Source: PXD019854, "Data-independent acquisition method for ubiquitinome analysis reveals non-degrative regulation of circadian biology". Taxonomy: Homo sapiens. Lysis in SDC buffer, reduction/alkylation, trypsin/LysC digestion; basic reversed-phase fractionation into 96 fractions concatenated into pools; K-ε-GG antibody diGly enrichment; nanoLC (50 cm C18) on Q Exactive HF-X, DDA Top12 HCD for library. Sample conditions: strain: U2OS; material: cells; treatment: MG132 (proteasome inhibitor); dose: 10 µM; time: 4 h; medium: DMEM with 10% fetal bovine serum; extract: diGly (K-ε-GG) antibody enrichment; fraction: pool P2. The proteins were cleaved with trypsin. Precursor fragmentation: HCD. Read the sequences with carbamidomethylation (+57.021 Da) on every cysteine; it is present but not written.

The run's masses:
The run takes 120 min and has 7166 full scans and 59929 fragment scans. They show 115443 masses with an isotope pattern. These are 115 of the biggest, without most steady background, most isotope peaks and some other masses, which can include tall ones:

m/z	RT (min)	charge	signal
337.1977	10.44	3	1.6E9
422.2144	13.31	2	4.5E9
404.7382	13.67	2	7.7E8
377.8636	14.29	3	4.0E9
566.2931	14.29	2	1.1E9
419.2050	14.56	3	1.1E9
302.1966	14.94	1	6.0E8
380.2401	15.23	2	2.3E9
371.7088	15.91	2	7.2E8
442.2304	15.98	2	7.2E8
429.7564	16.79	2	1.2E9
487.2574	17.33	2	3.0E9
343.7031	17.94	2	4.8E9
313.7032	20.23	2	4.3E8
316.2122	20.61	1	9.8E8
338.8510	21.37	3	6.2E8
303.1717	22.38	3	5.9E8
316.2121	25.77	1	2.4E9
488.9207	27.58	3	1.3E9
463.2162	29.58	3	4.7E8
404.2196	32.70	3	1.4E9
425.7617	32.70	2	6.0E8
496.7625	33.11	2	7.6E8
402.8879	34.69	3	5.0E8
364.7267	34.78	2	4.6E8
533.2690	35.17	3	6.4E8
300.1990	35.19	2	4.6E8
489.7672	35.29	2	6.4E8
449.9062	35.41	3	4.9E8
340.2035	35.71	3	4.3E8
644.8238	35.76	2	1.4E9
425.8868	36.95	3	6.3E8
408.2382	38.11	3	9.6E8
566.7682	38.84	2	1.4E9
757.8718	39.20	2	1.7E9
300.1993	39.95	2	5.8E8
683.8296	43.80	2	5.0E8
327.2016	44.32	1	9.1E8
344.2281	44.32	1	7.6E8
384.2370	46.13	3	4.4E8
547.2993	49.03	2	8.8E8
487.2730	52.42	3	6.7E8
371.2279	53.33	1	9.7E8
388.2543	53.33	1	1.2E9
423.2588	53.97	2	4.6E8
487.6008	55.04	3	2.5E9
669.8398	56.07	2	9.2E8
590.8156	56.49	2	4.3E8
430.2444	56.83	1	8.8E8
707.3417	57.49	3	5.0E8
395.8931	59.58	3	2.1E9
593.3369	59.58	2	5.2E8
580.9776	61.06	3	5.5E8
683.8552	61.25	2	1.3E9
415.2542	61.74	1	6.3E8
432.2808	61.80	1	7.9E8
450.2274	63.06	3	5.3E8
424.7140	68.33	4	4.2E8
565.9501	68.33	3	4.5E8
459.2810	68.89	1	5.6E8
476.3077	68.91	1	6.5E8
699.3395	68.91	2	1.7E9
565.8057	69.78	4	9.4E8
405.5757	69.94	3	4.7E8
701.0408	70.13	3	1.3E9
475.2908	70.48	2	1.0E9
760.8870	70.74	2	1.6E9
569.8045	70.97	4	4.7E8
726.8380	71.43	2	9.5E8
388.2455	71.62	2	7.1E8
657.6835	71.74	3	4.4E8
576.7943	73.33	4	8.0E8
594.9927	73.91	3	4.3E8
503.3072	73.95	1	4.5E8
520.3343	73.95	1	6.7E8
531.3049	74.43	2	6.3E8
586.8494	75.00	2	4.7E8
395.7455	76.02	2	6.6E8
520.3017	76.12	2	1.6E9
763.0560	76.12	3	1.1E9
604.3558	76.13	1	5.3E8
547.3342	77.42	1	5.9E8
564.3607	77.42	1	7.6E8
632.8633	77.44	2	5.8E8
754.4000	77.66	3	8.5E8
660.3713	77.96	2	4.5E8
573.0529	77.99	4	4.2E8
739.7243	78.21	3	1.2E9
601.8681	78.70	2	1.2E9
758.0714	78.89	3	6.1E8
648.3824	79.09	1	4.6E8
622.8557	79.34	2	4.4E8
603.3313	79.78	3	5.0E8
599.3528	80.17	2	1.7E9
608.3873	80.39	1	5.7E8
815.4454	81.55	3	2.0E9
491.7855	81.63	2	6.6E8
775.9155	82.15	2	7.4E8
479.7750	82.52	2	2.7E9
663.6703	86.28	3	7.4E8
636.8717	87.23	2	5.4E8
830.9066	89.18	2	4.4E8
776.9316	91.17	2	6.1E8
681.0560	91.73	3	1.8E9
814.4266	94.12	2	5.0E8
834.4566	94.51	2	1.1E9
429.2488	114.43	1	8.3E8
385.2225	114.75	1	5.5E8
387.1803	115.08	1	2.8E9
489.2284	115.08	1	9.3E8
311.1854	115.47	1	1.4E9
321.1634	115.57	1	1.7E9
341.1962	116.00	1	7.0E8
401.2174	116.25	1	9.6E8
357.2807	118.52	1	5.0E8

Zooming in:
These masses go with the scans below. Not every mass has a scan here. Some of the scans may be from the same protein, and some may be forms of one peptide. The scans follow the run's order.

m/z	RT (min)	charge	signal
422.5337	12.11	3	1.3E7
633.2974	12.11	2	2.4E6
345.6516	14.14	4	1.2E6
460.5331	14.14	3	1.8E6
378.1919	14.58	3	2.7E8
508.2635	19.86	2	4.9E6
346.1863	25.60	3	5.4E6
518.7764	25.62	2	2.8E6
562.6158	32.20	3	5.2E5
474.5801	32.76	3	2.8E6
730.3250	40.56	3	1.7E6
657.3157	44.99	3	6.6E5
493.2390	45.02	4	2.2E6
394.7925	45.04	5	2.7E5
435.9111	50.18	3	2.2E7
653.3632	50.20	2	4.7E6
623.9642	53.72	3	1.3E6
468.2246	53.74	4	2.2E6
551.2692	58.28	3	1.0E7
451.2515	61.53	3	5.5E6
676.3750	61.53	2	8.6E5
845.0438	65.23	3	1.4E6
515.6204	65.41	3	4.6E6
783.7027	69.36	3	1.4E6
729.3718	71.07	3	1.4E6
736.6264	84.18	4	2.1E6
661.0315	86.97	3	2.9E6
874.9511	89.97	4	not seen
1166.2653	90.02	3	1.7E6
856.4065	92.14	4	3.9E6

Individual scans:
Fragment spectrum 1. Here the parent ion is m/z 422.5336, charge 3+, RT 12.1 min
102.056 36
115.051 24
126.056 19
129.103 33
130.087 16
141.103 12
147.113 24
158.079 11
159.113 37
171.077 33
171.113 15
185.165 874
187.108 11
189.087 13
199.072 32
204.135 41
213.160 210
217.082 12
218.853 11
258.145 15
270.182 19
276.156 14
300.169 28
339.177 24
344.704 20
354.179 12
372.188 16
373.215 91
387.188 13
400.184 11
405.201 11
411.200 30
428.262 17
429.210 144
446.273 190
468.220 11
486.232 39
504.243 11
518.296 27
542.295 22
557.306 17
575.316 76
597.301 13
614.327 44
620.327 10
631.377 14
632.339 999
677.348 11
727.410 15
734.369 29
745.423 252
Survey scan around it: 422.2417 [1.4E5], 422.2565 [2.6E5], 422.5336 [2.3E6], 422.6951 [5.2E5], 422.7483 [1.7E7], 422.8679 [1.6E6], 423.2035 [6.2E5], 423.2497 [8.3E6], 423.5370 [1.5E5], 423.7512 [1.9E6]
Interpretation: ESESVSK[+114.0429]EEK
Assignment confidence: 90%
Competing matches: none close
Interpreted peaks: {"a1": 102.056, "y1-H2O": 129.103, "y1-NH3": 130.087, "y1": 147.113, "a2": 189.087, "b2-H2O": 199.072, "b2": 217.082, "y2-H2O": 258.145, "y2": 276.156, "y3-H2O": 387.188, "y3": 405.201, "y5": 734.369}

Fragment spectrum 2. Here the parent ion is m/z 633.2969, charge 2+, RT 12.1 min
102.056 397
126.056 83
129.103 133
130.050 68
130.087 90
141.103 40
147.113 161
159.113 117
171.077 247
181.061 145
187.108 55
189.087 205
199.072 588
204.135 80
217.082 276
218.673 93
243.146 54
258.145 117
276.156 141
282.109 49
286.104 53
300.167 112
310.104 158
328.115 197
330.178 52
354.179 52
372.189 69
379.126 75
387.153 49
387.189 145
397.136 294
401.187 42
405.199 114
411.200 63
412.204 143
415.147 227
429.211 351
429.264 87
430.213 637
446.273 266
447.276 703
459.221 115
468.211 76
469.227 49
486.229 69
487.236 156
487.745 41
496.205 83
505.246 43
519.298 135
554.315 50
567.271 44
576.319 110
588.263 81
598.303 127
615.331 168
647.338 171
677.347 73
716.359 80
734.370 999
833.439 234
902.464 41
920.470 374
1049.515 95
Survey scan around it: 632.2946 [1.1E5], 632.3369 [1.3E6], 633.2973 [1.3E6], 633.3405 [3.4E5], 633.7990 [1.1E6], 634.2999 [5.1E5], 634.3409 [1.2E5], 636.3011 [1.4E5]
Same neutral mass as scan 1, in a different charge state and at about the same time. Shared peaks include that scan's b2, y1, y2, y3 and y5.
Interpretation: ESESVSK[+114.0429]EEK
Assignment confidence: 99%
Competing matches: none close
Interpreted peaks: {"a1": 102.056, "y1-H2O": 129.103, "y1-NH3": 130.087, "y1": 147.113, "internal SV-CO": 159.113, "internal SV": 187.108, "a2": 189.087, "b2-H2O": 199.072, "b2": 217.082, "y2-H2O": 258.145, "y2": 276.156, "b3-H2O": 328.115, "internal SK[+114.0429]": 330.178, "internal K[+114.0429]E-H2O": 354.179, "internal K[+114.0429]E": 372.189, "y3-H2O": 387.189, "y3": 405.199, "b4-H2O": 415.147, "internal SK[+114.0429]E": 459.221, "internal SK[+114.0429]EE": 588.263, "y4": 647.338, "y5-H2O": 716.359, "y5": 734.370, "y6": 833.439, "y7-H2O": 902.464, "y7": 920.470, "y8": 1049.515}

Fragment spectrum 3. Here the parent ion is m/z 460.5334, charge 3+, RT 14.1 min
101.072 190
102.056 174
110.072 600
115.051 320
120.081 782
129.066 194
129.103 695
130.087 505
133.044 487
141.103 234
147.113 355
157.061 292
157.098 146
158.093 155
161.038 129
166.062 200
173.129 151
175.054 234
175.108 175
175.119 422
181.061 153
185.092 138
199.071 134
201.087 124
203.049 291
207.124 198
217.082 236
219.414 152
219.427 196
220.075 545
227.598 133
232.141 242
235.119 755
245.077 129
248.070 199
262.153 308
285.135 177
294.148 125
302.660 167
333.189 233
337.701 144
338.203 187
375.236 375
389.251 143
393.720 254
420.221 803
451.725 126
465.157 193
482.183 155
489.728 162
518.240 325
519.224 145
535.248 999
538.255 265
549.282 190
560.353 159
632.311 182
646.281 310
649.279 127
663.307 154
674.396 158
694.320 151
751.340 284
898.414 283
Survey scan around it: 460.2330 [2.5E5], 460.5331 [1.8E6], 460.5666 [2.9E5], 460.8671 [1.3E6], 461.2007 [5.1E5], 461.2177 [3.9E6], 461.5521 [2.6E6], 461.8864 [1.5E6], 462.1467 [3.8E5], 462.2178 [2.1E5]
Interpretation: CSPHFSDCK[+114.0429]K
Assignment confidence: 99%
Competing matches: none close
Interpreted peaks: {"imm H": 110.072, "imm F": 120.081, "y1-H2O": 129.103, "y1-NH3": 130.087, "a1": 133.044, "y1": 147.113, "a2": 220.075, "b2": 248.070, "y2": 389.251, "b4": 482.183, "y7++": 518.240, "y3": 549.282, "y5": 751.340, "y6": 898.414}

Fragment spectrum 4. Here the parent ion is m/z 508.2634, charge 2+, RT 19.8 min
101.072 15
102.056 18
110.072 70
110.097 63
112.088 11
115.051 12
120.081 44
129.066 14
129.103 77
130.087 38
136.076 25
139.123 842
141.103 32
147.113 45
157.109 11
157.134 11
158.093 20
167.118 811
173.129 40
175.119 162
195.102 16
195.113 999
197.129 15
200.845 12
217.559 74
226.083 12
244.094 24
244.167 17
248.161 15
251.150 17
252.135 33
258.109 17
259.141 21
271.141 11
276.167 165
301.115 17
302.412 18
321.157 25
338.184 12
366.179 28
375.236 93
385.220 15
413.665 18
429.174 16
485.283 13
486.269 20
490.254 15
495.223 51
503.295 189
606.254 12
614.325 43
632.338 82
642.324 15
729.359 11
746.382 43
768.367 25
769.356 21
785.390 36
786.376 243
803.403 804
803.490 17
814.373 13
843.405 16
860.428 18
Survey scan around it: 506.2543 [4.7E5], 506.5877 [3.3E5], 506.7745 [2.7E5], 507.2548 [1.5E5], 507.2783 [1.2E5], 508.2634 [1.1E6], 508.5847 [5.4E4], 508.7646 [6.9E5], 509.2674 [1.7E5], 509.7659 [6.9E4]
Interpretation: not identified

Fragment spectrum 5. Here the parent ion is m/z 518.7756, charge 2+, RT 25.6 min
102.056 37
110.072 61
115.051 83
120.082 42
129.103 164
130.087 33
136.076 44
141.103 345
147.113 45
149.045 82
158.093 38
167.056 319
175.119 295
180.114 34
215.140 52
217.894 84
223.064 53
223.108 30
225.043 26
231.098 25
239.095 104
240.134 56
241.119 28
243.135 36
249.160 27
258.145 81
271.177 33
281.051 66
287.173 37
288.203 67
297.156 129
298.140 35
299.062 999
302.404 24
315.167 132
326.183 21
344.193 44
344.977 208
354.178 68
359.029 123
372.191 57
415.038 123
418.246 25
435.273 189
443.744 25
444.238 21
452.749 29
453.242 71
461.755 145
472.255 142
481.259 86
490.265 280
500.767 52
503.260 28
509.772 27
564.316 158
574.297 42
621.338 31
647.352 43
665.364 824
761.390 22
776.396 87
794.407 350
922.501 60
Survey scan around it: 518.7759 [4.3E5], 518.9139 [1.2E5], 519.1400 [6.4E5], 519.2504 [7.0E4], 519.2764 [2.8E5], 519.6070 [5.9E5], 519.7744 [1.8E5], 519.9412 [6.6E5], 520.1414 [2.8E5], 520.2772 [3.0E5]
Interpretation: K[+114.0429]ETEFLR
Assignment confidence: 99%
Competing matches: none close
Interpreted peaks: {"imm E": 102.056, "imm F": 120.082, "y1-NH3": 158.093, "y1": 175.119, "y2-NH3": 271.177, "y2": 288.203, "a2": 344.193, "b2-H2O": 354.178, "b2": 372.191, "y3-NH3": 418.246, "y3": 435.273, "precursor-H2O++": 509.772, "y4": 564.316, "y5-H2O": 647.352, "y5": 665.364, "y6-H2O": 776.396, "y6": 794.407}

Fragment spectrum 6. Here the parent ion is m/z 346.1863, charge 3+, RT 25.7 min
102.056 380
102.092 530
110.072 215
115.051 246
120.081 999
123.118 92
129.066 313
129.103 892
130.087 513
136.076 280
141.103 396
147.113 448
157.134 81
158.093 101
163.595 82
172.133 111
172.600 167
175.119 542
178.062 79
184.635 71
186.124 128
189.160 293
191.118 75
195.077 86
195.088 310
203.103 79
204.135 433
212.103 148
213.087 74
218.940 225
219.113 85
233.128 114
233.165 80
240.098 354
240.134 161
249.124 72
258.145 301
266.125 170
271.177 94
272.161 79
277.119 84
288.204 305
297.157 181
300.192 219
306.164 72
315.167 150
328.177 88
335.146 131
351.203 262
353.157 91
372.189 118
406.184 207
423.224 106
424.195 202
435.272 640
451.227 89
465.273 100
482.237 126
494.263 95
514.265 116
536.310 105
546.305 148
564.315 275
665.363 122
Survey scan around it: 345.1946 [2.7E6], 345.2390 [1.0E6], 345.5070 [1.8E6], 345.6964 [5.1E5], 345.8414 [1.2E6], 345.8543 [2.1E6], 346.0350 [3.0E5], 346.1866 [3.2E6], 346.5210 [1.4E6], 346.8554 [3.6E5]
Same neutral mass as scan 5, at another charge and at about the same time. Recurring here: that scan's b2, y1, y2, y3, y4 and y5.
Interpretation: K[+114.0429]ETEFLR
Assignment confidence: 99%
Competing matches: none close
Interpreted peaks: {"imm E": 102.056, "imm F": 120.081, "y1-NH3": 158.093, "y1": 175.119, "y2-NH3": 271.177, "y2": 288.204, "b2": 372.189, "y3": 435.272, "y4-H2O": 546.305, "y4": 564.315, "y5": 665.363}
Probably mixed in: GHASAPYFGK (3+, m/z 345.51): y1 147.113, b2 195.088, y2 204.135, b3 266.125, y3 351.203, b4 353.157, b5 424.195, y4 514.265

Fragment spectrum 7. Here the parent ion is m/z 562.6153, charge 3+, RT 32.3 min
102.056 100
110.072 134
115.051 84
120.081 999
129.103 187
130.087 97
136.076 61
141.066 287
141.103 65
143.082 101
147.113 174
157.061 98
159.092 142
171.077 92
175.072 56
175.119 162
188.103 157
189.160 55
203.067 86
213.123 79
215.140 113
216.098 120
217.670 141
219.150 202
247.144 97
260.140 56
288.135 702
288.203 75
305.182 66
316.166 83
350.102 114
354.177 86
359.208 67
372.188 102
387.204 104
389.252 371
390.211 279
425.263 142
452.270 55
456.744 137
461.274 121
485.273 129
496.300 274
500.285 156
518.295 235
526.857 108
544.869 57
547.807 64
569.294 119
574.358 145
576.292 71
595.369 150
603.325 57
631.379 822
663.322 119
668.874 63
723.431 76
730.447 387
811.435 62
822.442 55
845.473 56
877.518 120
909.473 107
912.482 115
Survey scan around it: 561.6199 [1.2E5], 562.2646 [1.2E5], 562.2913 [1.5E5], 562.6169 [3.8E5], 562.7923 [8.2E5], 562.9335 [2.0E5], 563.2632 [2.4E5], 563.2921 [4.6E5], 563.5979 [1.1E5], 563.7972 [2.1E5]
Interpretation: SDM[+15.9949]LEK[+114.0429]EQVAHIR
Assignment confidence: 90%
Competing matches: none close
Interpreted peaks: {"imm E": 102.056, "imm H": 110.072, "a2": 175.072, "y1": 175.119, "b2": 203.067, "y2": 288.203, "b3": 350.102, "y3": 425.263, "y4": 496.300, "y8++": 547.807, "y5": 595.369, "y9-H2O++": 603.325, "y10++": 668.874, "y6": 723.431}

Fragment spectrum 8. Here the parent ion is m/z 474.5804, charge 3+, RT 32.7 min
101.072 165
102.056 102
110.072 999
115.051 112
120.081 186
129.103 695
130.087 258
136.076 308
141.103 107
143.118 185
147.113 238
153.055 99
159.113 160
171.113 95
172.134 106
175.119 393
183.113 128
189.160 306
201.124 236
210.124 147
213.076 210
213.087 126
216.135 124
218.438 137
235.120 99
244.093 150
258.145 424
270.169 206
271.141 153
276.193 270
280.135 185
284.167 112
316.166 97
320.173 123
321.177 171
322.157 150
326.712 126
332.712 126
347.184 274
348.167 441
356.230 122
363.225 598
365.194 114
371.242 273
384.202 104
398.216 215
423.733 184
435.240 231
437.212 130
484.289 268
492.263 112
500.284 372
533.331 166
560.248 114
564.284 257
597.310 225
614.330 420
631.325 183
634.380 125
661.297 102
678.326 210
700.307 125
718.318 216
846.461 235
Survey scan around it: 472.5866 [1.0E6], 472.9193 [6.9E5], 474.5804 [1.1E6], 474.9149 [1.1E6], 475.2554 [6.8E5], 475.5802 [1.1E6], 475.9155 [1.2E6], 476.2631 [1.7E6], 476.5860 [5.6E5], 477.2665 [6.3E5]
Interpretation: LK[+114.0429]QM[+15.9949]LNELM[+15.9949]R
Assignment confidence: 90%
Competing matches: none close
Interpreted peaks: {"imm Q": 101.072, "imm E": 102.056, "y1": 175.119, "b4++": 316.166, "y2": 322.157, "b2": 356.230, "y3-CH4SO": 371.242, "y3": 435.240, "b3": 484.289, "y4-CH4SO": 500.284, "y4": 564.284, "y5-CH4SO": 614.330, "b4": 631.325, "y5-NH3": 661.297, "y5": 678.326}

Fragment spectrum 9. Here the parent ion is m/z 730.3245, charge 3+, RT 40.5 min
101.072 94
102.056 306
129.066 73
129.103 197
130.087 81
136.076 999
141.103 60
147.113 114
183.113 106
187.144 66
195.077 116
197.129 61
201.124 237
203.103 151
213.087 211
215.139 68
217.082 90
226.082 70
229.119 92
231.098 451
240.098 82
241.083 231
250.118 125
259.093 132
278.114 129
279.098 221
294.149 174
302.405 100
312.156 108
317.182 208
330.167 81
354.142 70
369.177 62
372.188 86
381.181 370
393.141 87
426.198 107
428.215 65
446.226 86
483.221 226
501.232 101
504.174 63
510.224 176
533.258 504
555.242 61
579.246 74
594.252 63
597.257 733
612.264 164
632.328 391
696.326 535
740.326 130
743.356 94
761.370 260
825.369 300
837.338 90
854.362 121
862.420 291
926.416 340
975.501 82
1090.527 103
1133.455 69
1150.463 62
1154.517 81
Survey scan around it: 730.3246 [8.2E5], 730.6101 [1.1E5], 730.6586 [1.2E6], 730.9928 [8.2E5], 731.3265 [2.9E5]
Interpretation: EEK[+114.0429]EQNYDLTEVSESM[+15.9949]K
Assignment confidence: 99%
Competing matches: none close
Interpreted peaks: {"imm Q": 101.072, "a1": 102.056, "y1-H2O": 129.103, "y1-NH3": 130.087, "imm Y": 136.076, "y1": 147.113, "internal LT-CO": 187.144, "internal LT-H2O": 197.129, "internal DL-CO": 201.124, "internal LT": 215.139, "internal SE": 217.082, "internal DL": 229.119, "a2": 231.098, "b2-H2O": 241.083, "internal NY-CO": 250.118, "b2": 259.093, "internal NY": 278.114, "internal YD": 279.098, "y2": 294.149, "internal DLT-H2O": 312.156, "y3-CH4SO": 317.182, "internal DLT": 330.167, "internal EK[+114.0429]": 372.188, "y3": 381.181, "internal NYD": 393.141, "y4-CH4SO": 446.226, "b3-H2O": 483.221, "b3": 501.232, "y4": 510.224, "y5-CH4SO": 533.258, "y5-H2O": 579.246, "y5": 597.257, "b4-H2O": 612.264, "y6-CH4SO": 632.328, "y6": 696.326, "b5-H2O": 740.326, "y7-CH4SO": 761.370, "y7": 825.369, "b6-H2O": 854.362, "y8-CH4SO": 862.420, "y8": 926.416, "y9-CH4SO": 975.501, "y10-CH4SO": 1090.527, "b8": 1150.463, "y10": 1154.517}

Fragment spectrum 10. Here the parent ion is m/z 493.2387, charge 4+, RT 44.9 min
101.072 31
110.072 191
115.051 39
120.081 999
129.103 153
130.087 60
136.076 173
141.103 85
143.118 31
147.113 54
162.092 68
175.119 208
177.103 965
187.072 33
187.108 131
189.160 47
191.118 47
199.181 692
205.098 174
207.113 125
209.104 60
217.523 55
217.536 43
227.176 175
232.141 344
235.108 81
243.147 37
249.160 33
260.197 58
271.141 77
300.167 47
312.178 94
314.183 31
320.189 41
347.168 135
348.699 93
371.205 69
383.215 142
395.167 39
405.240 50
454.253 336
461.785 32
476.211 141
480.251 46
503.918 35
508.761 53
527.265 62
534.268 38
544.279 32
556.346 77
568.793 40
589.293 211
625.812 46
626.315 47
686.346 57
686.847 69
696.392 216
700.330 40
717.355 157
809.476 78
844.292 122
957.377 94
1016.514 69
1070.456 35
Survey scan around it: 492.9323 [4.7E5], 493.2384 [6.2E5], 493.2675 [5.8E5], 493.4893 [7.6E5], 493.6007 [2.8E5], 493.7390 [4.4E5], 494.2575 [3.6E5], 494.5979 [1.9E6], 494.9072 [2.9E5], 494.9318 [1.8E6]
Interpretation: GFADAHSCSDLLK[+114.0429]AAHR
Assignment confidence: 99%
Competing matches: none close
Interpreted peaks: {"imm H": 110.072, "imm F": 120.081, "y1": 175.119, "a2": 177.103, "internal AD": 187.072, "internal LL-CO": 199.181, "b2": 205.098, "internal AH": 209.104, "internal LL": 227.176, "y2": 312.178, "internal K[+114.0429]A": 314.183, "y5++": 348.699, "y3": 383.215, "internal ADAH": 395.167, "y6++": 405.240, "y4": 454.253, "y7++": 461.785, "y13+++": 527.265, "y11++": 686.346, "y11++ 13C": 686.847, "y5": 696.392, "y6": 809.476}

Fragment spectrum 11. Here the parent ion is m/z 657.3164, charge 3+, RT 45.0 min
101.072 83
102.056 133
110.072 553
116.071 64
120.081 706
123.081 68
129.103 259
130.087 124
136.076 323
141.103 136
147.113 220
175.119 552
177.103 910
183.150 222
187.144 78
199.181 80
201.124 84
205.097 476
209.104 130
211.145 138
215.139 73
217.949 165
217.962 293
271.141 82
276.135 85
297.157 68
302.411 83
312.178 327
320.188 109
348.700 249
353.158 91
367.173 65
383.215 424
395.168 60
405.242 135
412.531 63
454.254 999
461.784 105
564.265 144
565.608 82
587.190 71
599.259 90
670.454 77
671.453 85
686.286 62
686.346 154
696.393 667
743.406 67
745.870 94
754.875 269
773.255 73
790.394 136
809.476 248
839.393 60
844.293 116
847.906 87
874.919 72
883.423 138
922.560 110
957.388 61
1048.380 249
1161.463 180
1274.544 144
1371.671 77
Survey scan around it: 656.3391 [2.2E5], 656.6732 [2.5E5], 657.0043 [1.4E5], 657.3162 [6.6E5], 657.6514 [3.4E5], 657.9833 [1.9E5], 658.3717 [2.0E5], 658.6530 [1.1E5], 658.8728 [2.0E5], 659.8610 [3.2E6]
Same neutral mass as scan 10, at another charge and at about the same time. Shared peaks include scan 10's y3, y4, y5, y5++, y6, y6++, y7++ and y11++.
Interpretation: GFADAHSCSDLLK[+114.0429]AAHR
Assignment confidence: 99%
Competing matches: none close
Interpreted peaks: {"imm H": 110.072, "imm F": 120.081, "y1": 175.119, "a2": 177.103, "b2": 205.097, "internal AH": 209.104, "b3": 276.135, "y2": 312.178, "y5++": 348.700, "y3": 383.215, "internal ADAH": 395.168, "y6++": 405.242, "y4": 454.254, "y7++": 461.784, "y14+++": 565.608, "b6": 599.259, "b7": 686.286, "y11++": 686.346, "y5": 696.393, "y12-H2O++": 745.870, "y12++": 754.875, "y13++": 790.394, "y6": 809.476, "y14-NH3++": 839.393, "y14++": 847.906, "y15-NH3++": 874.919, "y15++": 883.423, "y7": 922.560, "b10": 1048.380, "b11": 1161.463, "b12": 1274.544, "y11": 1371.671}

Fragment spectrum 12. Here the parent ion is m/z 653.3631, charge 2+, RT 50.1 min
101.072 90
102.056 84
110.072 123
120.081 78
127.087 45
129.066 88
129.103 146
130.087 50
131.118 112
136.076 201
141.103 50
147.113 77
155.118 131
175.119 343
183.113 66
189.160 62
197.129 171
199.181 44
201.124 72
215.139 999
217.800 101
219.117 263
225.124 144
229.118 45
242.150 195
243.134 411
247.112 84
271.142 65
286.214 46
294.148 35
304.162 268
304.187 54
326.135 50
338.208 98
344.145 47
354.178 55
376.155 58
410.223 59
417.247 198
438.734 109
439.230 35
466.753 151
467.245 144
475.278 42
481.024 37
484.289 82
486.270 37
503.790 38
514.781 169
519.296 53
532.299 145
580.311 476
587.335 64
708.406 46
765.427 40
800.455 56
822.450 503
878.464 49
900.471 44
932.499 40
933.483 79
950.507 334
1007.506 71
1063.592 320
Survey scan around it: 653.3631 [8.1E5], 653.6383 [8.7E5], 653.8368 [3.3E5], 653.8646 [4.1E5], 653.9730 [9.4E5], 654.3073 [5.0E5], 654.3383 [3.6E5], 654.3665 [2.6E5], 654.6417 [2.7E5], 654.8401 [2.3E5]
Interpretation: EILQK[+114.0429]YIER
Assignment confidence: 99%
Competing matches: none close
Interpreted peaks: {"imm Q": 101.072, "a1": 102.056, "imm Y": 136.076, "y1": 175.119, "a2": 215.139, "b2-H2O": 225.124, "internal LQ": 242.150, "b2": 243.134, "y2": 304.162, "b3-H2O": 338.208, "y3": 417.247, "y6-H2O++": 466.753, "internal LQK[+114.0429]": 484.289, "internal K[+114.0429]YI": 519.296, "y7++": 532.299, "y4": 580.311, "b5-H2O": 708.406, "y5": 822.450, "y6-H2O": 932.499, "y6-NH3": 933.483, "y6": 950.507, "y7": 1063.592}

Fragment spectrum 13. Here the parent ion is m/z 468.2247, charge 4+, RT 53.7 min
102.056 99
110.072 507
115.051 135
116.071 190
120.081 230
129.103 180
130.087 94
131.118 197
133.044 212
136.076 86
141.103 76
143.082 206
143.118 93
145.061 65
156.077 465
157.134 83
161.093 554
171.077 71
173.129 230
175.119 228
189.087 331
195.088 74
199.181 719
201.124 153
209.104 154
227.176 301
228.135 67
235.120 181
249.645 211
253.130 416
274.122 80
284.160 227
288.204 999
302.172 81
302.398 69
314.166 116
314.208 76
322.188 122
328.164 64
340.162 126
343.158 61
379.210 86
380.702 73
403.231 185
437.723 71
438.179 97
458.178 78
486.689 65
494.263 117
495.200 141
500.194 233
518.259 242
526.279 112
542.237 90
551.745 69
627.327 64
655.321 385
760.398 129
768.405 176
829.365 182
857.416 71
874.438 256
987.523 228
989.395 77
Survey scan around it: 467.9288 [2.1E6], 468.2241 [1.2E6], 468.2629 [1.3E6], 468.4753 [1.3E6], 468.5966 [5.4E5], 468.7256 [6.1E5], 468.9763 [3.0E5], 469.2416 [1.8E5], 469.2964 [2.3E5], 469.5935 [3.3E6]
Interpretation: LAHGFEILCSK[+114.0429]CSPH
Assignment confidence: 99%
Competing matches: none close
Interpreted peaks: {"imm E": 102.056, "imm H": 110.072, "imm F": 120.081, "imm C(cam)": 133.044, "y1": 156.077, "a2": 157.134, "y2-H2O": 235.120, "y2": 253.130, "b3": 322.188, "b6++": 328.164, "y3": 340.162, "b4": 379.210, "y7-NH3++": 486.689, "y7++": 495.200, "y4": 500.194, "b5": 526.279, "y8++": 551.745, "a6": 627.327, "b6": 655.321, "b7": 768.405, "y6": 829.365, "y7": 989.395}

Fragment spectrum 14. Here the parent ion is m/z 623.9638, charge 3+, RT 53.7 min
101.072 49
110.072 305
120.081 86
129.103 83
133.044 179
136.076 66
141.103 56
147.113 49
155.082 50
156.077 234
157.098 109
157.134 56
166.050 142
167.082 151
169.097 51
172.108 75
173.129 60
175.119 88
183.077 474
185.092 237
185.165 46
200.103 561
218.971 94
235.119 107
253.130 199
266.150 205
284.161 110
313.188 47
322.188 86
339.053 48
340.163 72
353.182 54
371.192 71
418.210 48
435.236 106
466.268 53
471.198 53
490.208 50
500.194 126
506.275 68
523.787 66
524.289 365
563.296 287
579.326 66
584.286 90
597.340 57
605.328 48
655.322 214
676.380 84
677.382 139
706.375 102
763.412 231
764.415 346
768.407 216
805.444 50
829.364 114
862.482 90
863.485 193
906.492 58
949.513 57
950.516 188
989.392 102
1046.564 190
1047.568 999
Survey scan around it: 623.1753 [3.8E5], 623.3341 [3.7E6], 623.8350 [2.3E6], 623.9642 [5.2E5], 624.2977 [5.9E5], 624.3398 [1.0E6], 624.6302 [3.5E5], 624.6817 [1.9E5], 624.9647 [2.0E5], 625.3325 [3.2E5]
Same neutral mass as scan 13, in a different charge state and at about the same time. Shared peaks include scan 13's b6, b7, y1, y2, y3, y4, y6 and y7.
Interpretation: LAHGFEILCSK[+114.0429]CSPH
Assignment confidence: 99%
Competing matches: none close
Interpreted peaks: {"imm H": 110.072, "imm F": 120.081, "imm C(cam)": 133.044, "y1": 156.077, "a2": 157.134, "y2-H2O": 235.119, "y2": 253.130, "b3": 322.188, "y3": 340.163, "internal HGFE": 471.198, "internal CSK[+114.0429]": 490.208, "y4": 500.194, "b6": 655.322, "b7": 768.407, "y6": 829.364, "b8-H2O": 863.485, "y7": 989.392}

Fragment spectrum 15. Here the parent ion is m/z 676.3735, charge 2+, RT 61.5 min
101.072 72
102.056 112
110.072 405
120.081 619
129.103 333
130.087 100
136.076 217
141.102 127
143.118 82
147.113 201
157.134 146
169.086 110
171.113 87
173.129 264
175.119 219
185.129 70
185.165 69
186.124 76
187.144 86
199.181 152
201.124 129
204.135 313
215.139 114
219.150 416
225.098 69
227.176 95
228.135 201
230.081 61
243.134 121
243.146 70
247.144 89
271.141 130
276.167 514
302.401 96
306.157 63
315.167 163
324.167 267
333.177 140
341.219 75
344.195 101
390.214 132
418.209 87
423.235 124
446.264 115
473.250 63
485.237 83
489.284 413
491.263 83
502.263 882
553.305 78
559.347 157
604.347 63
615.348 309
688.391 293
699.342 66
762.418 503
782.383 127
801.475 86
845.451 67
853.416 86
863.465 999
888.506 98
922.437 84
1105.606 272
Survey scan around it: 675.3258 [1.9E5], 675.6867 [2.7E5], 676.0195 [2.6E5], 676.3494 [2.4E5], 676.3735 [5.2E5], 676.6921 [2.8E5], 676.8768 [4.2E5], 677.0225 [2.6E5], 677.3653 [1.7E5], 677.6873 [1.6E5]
Interpretation: VFK[+114.0429]TFLPETR
Assignment confidence: 99%
Competing matches: none close
Interpreted peaks: {"imm E": 102.056, "imm F": 120.081, "y1": 175.119, "a2": 219.150, "b2": 247.144, "y2": 276.167, "internal K[+114.0429]T": 344.195, "internal FK[+114.0429]": 390.214, "y7-H2O++": 423.235, "internal FK[+114.0429]T-H2O": 473.250, "y4-NH3": 485.237, "b3": 489.284, "internal FK[+114.0429]T": 491.263, "y4": 502.263, "y8++": 553.305, "internal K[+114.0429]TFL": 604.347, "y5": 615.348, "y6": 762.418, "y7-H2O": 845.451, "y7": 863.465, "y8": 1105.606}

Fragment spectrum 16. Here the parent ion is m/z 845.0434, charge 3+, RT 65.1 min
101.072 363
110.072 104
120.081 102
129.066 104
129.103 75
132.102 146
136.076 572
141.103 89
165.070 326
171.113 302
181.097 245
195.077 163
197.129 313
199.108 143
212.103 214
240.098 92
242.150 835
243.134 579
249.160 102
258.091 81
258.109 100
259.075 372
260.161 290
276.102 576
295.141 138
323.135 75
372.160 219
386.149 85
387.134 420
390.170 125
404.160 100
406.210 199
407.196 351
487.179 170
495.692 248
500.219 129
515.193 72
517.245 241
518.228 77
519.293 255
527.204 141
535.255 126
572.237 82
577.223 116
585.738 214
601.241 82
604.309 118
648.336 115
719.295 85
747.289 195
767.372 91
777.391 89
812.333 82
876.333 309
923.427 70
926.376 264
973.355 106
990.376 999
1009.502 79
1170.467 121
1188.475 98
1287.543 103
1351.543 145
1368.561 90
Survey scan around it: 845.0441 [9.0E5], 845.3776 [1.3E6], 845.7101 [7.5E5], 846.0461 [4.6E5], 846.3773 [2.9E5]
Interpretation: M[+15.9949]QNHGYENPTYK[+114.0429]YLEQM[+15.9949]QI
Assignment confidence: 99%
Competing matches: none close
Interpreted peaks: {"imm Q": 101.072, "imm H": 110.072, "y1": 132.102, "imm Y": 136.076, "internal PT-CO": 171.113, "internal PT-H2O": 181.097, "internal PT": 199.108, "b2-CH4SO": 212.103, "internal EQ-H2O": 240.098, "y2-H2O": 242.150, "y2-NH3": 243.134, "b2-H2O": 258.091, "internal EQ": 258.109, "b2-NH3": 259.075, "y2": 260.161, "b2": 276.102, "y3-NH3": 390.170, "internal QM[+15.9949]Q": 404.160, "internal YK[+114.0429]": 406.210, "y3": 407.196, "b8-NH3++": 487.179, "b8++": 495.692, "y4-H2O": 517.245, "y4-NH3": 518.228, "internal K[+114.0429]YL": 519.293, "b4": 527.204, "y4": 535.255, "b10-H2O++": 585.738, "internal PTYK[+114.0429]": 604.309, "internal K[+114.0429]YLE": 648.336, "a6": 719.295, "b6": 747.289, "internal PTYK[+114.0429]Y": 767.372, "b7-CH4SO": 812.333, "b7": 876.333, "y7-NH3": 923.427, "b8-CH4SO": 926.376, "b8-NH3": 973.355, "b8": 990.376, "b10-H2O": 1170.467, "b10": 1188.475, "b11-CH4SO": 1287.543, "b11": 1351.543}

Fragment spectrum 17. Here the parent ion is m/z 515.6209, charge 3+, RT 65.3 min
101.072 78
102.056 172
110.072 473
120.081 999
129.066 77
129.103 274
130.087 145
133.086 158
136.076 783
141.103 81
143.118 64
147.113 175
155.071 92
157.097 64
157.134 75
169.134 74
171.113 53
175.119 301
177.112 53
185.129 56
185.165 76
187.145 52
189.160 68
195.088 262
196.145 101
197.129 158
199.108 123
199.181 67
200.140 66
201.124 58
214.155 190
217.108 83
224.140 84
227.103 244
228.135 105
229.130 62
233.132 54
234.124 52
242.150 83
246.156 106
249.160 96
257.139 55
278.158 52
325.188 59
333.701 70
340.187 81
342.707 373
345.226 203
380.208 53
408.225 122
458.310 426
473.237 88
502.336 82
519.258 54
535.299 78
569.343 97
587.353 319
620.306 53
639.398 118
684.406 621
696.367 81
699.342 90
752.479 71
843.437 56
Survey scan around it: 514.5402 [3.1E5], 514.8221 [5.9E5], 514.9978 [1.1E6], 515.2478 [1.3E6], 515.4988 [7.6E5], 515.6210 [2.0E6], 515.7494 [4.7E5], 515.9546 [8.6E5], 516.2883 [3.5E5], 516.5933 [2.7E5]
Interpretation: QITK[+114.0429]EFPELVAR
Assignment confidence: 99%
Competing matches: none close
Interpreted peaks: {"a1": 101.072, "imm E": 102.056, "imm F": 120.081, "internal VA-CO": 143.118, "internal VA": 171.113, "y1": 175.119, "internal PE-CO": 199.108, "a2": 214.155, "b2-H2O": 224.140, "internal PE": 227.103, "y2-NH3": 229.130, "b2": 242.150, "y2": 246.156, "b3-H2O": 325.188, "y6-H2O++": 333.701, "internal PEL": 340.187, "y6++": 342.707, "y3": 345.226, "y4": 458.310, "internal TK[+114.0429]E": 473.237, "internal K[+114.0429]EF": 519.258, "y5-H2O": 569.343, "y5": 587.353, "internal TK[+114.0429]EF": 620.306, "y6": 684.406, "b5-H2O": 696.367, "b6-H2O": 843.437}

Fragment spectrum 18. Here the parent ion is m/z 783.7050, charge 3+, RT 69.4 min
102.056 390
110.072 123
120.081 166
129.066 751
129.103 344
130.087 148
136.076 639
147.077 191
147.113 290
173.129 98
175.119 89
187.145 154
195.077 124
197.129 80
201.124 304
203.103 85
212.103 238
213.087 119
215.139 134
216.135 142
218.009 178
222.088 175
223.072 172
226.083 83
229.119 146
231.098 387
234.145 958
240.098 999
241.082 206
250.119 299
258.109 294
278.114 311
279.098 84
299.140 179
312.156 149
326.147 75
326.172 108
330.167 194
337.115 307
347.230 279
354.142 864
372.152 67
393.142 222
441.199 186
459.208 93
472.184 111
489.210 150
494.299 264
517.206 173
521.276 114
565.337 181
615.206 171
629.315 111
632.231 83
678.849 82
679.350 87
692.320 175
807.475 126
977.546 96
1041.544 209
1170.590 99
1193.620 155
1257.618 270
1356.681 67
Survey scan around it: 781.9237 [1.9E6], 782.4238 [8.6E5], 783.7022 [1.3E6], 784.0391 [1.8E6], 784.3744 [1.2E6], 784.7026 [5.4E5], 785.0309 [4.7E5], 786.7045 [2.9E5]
Interpretation: EQNYDLTEVSESM[+15.9949]K[+114.0429]AFISK
Assignment confidence: 99%
Competing matches: none close
Interpreted peaks: {"a1": 102.056, "imm F": 120.081, "y1-H2O": 129.103, "y1-NH3": 130.087, "imm Y": 136.076, "y1": 147.113, "internal IS-CO": 173.129, "internal LT-CO": 187.145, "internal LT-H2O": 197.129, "internal IS": 201.124, "internal TE-CO": 203.103, "internal TE-H2O": 213.087, "internal LT": 215.139, "y2-H2O": 216.135, "internal DL": 229.119, "internal TE": 231.098, "y2": 234.145, "b2-H2O": 240.098, "b2-NH3": 241.082, "internal NY-CO": 250.119, "b2": 258.109, "internal NY": 278.114, "internal YD": 279.098, "internal DLT-H2O": 312.156, "internal DLT": 330.167, "y3": 347.230, "b3-H2O": 354.142, "b3": 372.152, "internal NYD": 393.142, "internal DLTE": 459.208, "y4": 494.299, "b4-H2O": 517.206, "y8++": 521.276, "y5": 565.337, "y10++": 629.315, "b5-H2O": 632.231, "y11++": 678.849, "y11++ 13C": 679.350, "y6": 807.475, "y8-CH4SO": 977.546, "y8": 1041.544, "y9": 1170.590, "y10-CH4SO": 1193.620, "y10": 1257.618, "y11": 1356.681}

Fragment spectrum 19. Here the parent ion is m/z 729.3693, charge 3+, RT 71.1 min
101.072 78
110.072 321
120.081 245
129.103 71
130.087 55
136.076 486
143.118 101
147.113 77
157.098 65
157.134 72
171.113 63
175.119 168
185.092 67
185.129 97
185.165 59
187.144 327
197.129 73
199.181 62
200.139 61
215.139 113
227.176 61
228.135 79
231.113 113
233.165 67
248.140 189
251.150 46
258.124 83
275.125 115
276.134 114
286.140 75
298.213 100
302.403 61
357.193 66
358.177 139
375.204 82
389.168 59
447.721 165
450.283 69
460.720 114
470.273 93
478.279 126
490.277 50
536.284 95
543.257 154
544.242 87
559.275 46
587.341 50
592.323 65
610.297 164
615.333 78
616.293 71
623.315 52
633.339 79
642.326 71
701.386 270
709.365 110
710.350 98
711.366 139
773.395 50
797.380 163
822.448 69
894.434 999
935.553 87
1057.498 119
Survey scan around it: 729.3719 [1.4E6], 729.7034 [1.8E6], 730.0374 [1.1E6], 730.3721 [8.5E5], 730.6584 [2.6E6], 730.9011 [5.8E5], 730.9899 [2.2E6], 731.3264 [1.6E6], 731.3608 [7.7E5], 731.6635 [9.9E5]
Interpretation: QFVADVK[+114.0429]NLYPSSSPYTR
Assignment confidence: 99%
Competing matches: none close
Interpreted peaks: {"a1": 101.072, "imm F": 120.081, "imm Y": 136.076, "internal VA-CO": 143.118, "internal PS-CO": 157.098, "internal VA": 171.113, "y1": 175.119, "internal PS": 185.092, "internal NL-CO": 200.139, "internal NL": 228.135, "a2": 248.140, "b2-H2O": 258.124, "b2": 276.134, "internal VAD": 286.140, "b3-H2O": 357.193, "b3-NH3": 358.177, "b3": 375.204, "y8++": 447.721, "internal K[+114.0429]NL": 470.273, "y4": 536.284, "b5-H2O": 543.257, "b5-NH3": 544.242, "y5": 623.315, "internal K[+114.0429]NLY": 633.339, "b6-H2O": 642.326, "y6": 710.350, "b13-H2O++": 773.395, "y7": 797.380, "y8": 894.434, "y9": 1057.498}

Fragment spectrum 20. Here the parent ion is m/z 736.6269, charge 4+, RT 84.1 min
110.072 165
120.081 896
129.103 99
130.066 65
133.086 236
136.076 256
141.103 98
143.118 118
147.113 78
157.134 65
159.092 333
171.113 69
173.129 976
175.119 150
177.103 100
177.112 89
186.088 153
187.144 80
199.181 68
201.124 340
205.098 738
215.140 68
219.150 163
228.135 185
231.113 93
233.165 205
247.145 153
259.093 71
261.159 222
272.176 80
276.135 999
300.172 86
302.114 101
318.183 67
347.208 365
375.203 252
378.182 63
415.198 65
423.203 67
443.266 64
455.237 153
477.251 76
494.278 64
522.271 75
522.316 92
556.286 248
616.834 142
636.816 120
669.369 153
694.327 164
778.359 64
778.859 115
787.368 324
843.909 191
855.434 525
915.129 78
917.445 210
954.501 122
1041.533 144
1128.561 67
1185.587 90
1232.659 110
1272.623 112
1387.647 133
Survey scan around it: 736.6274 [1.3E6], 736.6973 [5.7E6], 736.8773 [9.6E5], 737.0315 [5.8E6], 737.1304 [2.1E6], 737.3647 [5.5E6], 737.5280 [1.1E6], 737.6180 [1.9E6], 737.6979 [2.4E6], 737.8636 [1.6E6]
Interpretation: SLEELNLSHNNLM[+15.9949]SLPHDLFTPLHR
Assignment confidence: 60%
Competing matches: another sequence or form - 40%
Interpreted peaks: {"imm H": 110.072, "imm F": 120.081, "a2": 173.129, "y1": 175.119, "b2": 201.124, "y4": 522.316, "y10++": 616.834, "y23+++": 915.129, "y10": 1232.659}
Probably mixed in: FGAVFLWDSGSSVGEITGHNK (3+, m/z 736.70): y1 147.113, b2 205.098, y2 261.159, b3 276.135, b4 375.203, y4 455.237, b5 522.271, y5 556.286, y6 669.369, y8 855.434, y9 954.501, y10 1041.533, y11 1128.561, y12 1185.587, y13 1272.623, y14 1387.647

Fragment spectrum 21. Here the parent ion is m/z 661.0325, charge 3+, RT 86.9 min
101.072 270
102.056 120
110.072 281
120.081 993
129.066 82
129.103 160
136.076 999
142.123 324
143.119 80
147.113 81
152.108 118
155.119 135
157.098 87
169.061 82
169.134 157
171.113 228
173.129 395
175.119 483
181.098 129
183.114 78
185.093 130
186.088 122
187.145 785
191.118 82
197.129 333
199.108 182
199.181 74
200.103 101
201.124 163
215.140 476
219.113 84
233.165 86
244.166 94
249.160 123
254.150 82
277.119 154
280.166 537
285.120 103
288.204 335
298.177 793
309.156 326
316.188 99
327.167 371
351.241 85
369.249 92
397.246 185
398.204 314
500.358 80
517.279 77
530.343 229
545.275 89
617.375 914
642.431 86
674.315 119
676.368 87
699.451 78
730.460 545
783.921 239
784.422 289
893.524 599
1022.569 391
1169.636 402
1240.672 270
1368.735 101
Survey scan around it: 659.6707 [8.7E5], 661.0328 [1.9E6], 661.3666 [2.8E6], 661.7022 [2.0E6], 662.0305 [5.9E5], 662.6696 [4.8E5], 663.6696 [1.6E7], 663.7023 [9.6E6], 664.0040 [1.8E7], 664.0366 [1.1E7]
Interpretation: LTTVPTQAFEYLSK[+114.0429]LR
Assignment confidence: 99%
Competing matches: none close
Interpreted peaks: {"imm Q": 101.072, "imm E": 102.056, "imm F": 120.081, "imm Y": 136.076, "internal PT-CO": 171.113, "internal TV-CO": 173.129, "y1": 175.119, "internal PT-H2O": 181.098, "internal TV-H2O": 183.114, "a2": 187.145, "internal AF-CO": 191.118, "b2-H2O": 197.129, "internal PT": 199.108, "internal QA": 200.103, "internal TV": 201.124, "b2": 215.140, "internal AF": 219.113, "internal FE": 277.119, "y2": 288.204, "b3-H2O": 298.177, "internal PTQ-H2O": 309.156, "b3": 316.188, "internal PTQ": 327.167, "b4-H2O": 397.246, "internal PTQA": 398.204, "y3": 530.343, "internal PTQAF": 545.275, "y4": 617.375, "internal PTQAFE": 674.315, "y5": 730.460, "y12++": 783.921, "y12++ 13C": 784.422, "y6": 893.524, "y7": 1022.569, "y8": 1169.636, "y9": 1240.672, "y10": 1368.735}

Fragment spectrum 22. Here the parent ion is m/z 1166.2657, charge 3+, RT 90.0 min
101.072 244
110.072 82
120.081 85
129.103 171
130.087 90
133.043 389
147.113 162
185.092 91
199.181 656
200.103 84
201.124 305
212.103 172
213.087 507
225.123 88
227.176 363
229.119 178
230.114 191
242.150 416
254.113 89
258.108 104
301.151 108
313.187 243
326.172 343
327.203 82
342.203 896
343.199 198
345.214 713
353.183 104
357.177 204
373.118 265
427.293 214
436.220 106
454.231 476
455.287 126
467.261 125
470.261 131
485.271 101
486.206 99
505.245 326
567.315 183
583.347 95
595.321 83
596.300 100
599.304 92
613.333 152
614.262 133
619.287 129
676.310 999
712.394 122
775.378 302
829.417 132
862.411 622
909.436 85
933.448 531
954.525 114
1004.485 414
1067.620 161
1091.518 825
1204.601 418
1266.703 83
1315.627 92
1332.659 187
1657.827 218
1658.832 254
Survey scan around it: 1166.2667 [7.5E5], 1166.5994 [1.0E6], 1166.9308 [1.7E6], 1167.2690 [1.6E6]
Interpretation: LIDIQEK[+114.0429]IQALQTACPDLQLSAASVGNCPTK
Assignment confidence: 99%
Competing matches: none close
Interpreted peaks: {"imm Q": 101.072, "y1-H2O": 129.103, "y1-NH3": 130.087, "imm C(cam)": 133.043, "y1": 147.113, "internal PD-CO": 185.092, "a2": 199.181, "internal QA": 200.103, "internal LS": 201.124, "internal QT-H2O": 212.103, "internal PD": 213.087, "b2": 227.176, "internal ID": 229.119, "internal QT": 230.114, "internal IQ": 242.150, "internal QE": 258.108, "internal QTA": 301.151, "internal IQA": 313.187, "internal PDL": 326.172, "y3-H2O": 327.203, "b3": 342.203, "internal LQT": 343.199, "y3": 345.214, "internal DIQ": 357.177, "internal CPD": 373.118, "a4": 427.293, "internal PDLQ": 454.231, "b4": 455.287, "internal EK[+114.0429]I-H2O": 467.261, "internal IDIQ": 470.261, "internal EK[+114.0429]I": 485.271, "internal CPDL": 486.206, "y4": 505.245, "internal PDLQL": 567.315, "b5": 583.347, "internal IQEK[+114.0429]": 613.333, "y5": 619.287, "y6": 676.310, "b6": 712.394, "y7": 775.378, "y16++": 829.417, "y8": 862.411, "y17++": 909.436, "y9": 933.448, "b7": 954.525, "y10": 1004.485, "b8": 1067.620, "y11": 1091.518, "y12": 1204.601, "b10": 1266.703, "y13-NH3": 1315.627, "y13": 1332.659, "y16": 1657.827, "y16 13C": 1658.832}

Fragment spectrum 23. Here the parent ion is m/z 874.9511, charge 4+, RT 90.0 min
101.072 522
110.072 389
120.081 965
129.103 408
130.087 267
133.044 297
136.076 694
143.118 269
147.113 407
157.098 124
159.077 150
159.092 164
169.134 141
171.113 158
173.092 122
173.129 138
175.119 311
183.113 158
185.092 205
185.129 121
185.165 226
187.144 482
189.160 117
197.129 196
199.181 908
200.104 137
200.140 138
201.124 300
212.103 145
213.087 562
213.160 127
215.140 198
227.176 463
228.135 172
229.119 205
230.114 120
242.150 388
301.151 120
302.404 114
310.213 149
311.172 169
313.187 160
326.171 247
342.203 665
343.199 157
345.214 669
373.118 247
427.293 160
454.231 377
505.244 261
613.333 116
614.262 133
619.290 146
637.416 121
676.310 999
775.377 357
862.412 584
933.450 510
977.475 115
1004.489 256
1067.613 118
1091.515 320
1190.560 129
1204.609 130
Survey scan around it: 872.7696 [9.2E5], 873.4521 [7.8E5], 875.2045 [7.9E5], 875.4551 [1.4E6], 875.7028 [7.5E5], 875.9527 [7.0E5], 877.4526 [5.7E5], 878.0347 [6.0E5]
Same neutral mass as scan 22, at another charge and at about the same time. The peaks in common include that scan's y5, y6, y7, y8, y9, y10, y11 and y12.
Interpretation: LIDIQEK[+114.0429]IQALQTACPDLQLSAASVGNCPTK
Assignment confidence: 90%
Competing matches: none close
Interpreted peaks: {"imm Q": 101.072, "y1-H2O": 129.103, "y1-NH3": 130.087, "imm C(cam)": 133.044, "y1": 147.113, "a2": 199.181, "internal SAA-H2O": 212.103, "b2": 227.176, "internal SAA": 230.114, "internal QTA": 301.151, "internal IQA": 313.187, "internal PDL": 326.171, "b3": 342.203, "internal LQT": 343.199, "y3": 345.214, "internal CPD": 373.118, "internal PDLQ": 454.231, "y4": 505.244, "internal IQEK[+114.0429]": 613.333, "y5": 619.290, "y6": 676.310, "y7": 775.377, "y8": 862.412, "y9": 933.450, "y10": 1004.489, "b8": 1067.613, "y11": 1091.515, "y12": 1204.609}

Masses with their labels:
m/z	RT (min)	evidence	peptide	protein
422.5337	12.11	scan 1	ESESVSK[+114.0429]EEK	ECD
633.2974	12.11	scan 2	ESESVSK[+114.0429]EEK	ECD
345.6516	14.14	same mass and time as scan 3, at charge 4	CSPHFSDCK[+114.0429]K	ECD
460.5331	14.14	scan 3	CSPHFSDCK[+114.0429]K	ECD
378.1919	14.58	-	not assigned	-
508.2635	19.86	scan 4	not assigned	-
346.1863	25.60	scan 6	K[+114.0429]ETEFLR	STK38L (or a close relative)
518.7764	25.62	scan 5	K[+114.0429]ETEFLR	STK38L (or a close relative)
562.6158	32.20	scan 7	SDM[+15.9949]LEK[+114.0429]EQVAHIR	STK38L
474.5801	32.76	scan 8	LK[+114.0429]QM[+15.9949]LNELM[+15.9949]R	PCM1
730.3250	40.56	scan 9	EEK[+114.0429]EQNYDLTEVSESM[+15.9949]K	ECD
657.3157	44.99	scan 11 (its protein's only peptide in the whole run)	GFADAHSCSDLLK[+114.0429]AAHR	KLHL17 (rests on one peptide)
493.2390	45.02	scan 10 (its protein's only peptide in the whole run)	GFADAHSCSDLLK[+114.0429]AAHR	KLHL17 (rests on one peptide)
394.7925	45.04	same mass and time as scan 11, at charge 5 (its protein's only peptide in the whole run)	GFADAHSCSDLLK[+114.0429]AAHR	KLHL17 (rests on one peptide)
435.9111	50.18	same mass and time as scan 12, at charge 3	EILQK[+114.0429]YIER	ECD
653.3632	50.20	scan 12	EILQK[+114.0429]YIER	ECD
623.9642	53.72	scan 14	LAHGFEILCSK[+114.0429]CSPH	ECD
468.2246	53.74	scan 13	LAHGFEILCSK[+114.0429]CSPH	ECD
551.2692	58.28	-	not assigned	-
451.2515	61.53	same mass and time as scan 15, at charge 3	VFK[+114.0429]TFLPETR	ECD
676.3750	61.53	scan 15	VFK[+114.0429]TFLPETR	ECD
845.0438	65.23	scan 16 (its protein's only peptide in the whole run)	M[+15.9949]QNHGYENPTYK[+114.0429]YLEQM[+15.9949]QI	APLP2 (rests on one peptide)
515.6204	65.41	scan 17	QITK[+114.0429]EFPELVAR	ECD
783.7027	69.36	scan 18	EQNYDLTEVSESM[+15.9949]K[+114.0429]AFISK	ECD
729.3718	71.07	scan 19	QFVADVK[+114.0429]NLYPSSSPYTR	SUGT1
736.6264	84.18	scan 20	SLEELNLSHNNLM[+15.9949]SLPHDLFTPLHR (uncertain)	LRRC4B, if the peptide is right
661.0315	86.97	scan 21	LTTVPTQAFEYLSK[+114.0429]LR	LRRC4B
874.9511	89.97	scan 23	LIDIQEK[+114.0429]IQALQTACPDLQLSAASVGNCPTK	PCM1
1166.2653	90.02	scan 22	LIDIQEK[+114.0429]IQALQTACPDLQLSAASVGNCPTK	PCM1
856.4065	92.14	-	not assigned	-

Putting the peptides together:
- Scans 1, 2, 3, 9, 12, 13, 14, 15, 17 and 18: 8 peptides of Protein ecdysoneless homolog (ECD, O95905). These scans cover residues 33-41, 97-108, 248-257, 304-324 and 435-463 of its 644 residues.
- Scans 5, 6 and 7: 2 peptides of Serine/threonine-protein kinase 38-like (STK38L, Q9Y2H1). These scans cover residues 73-79 and 124-136 of its 464 residues. 1 of the peptides could also come from a close relative.
- Scans 8, 22 and 23: 2 peptides of Pericentriolar material 1 protein (PCM1, Q15154). These scans cover residues 756-786 and 1075-1084 of its 2024 residues.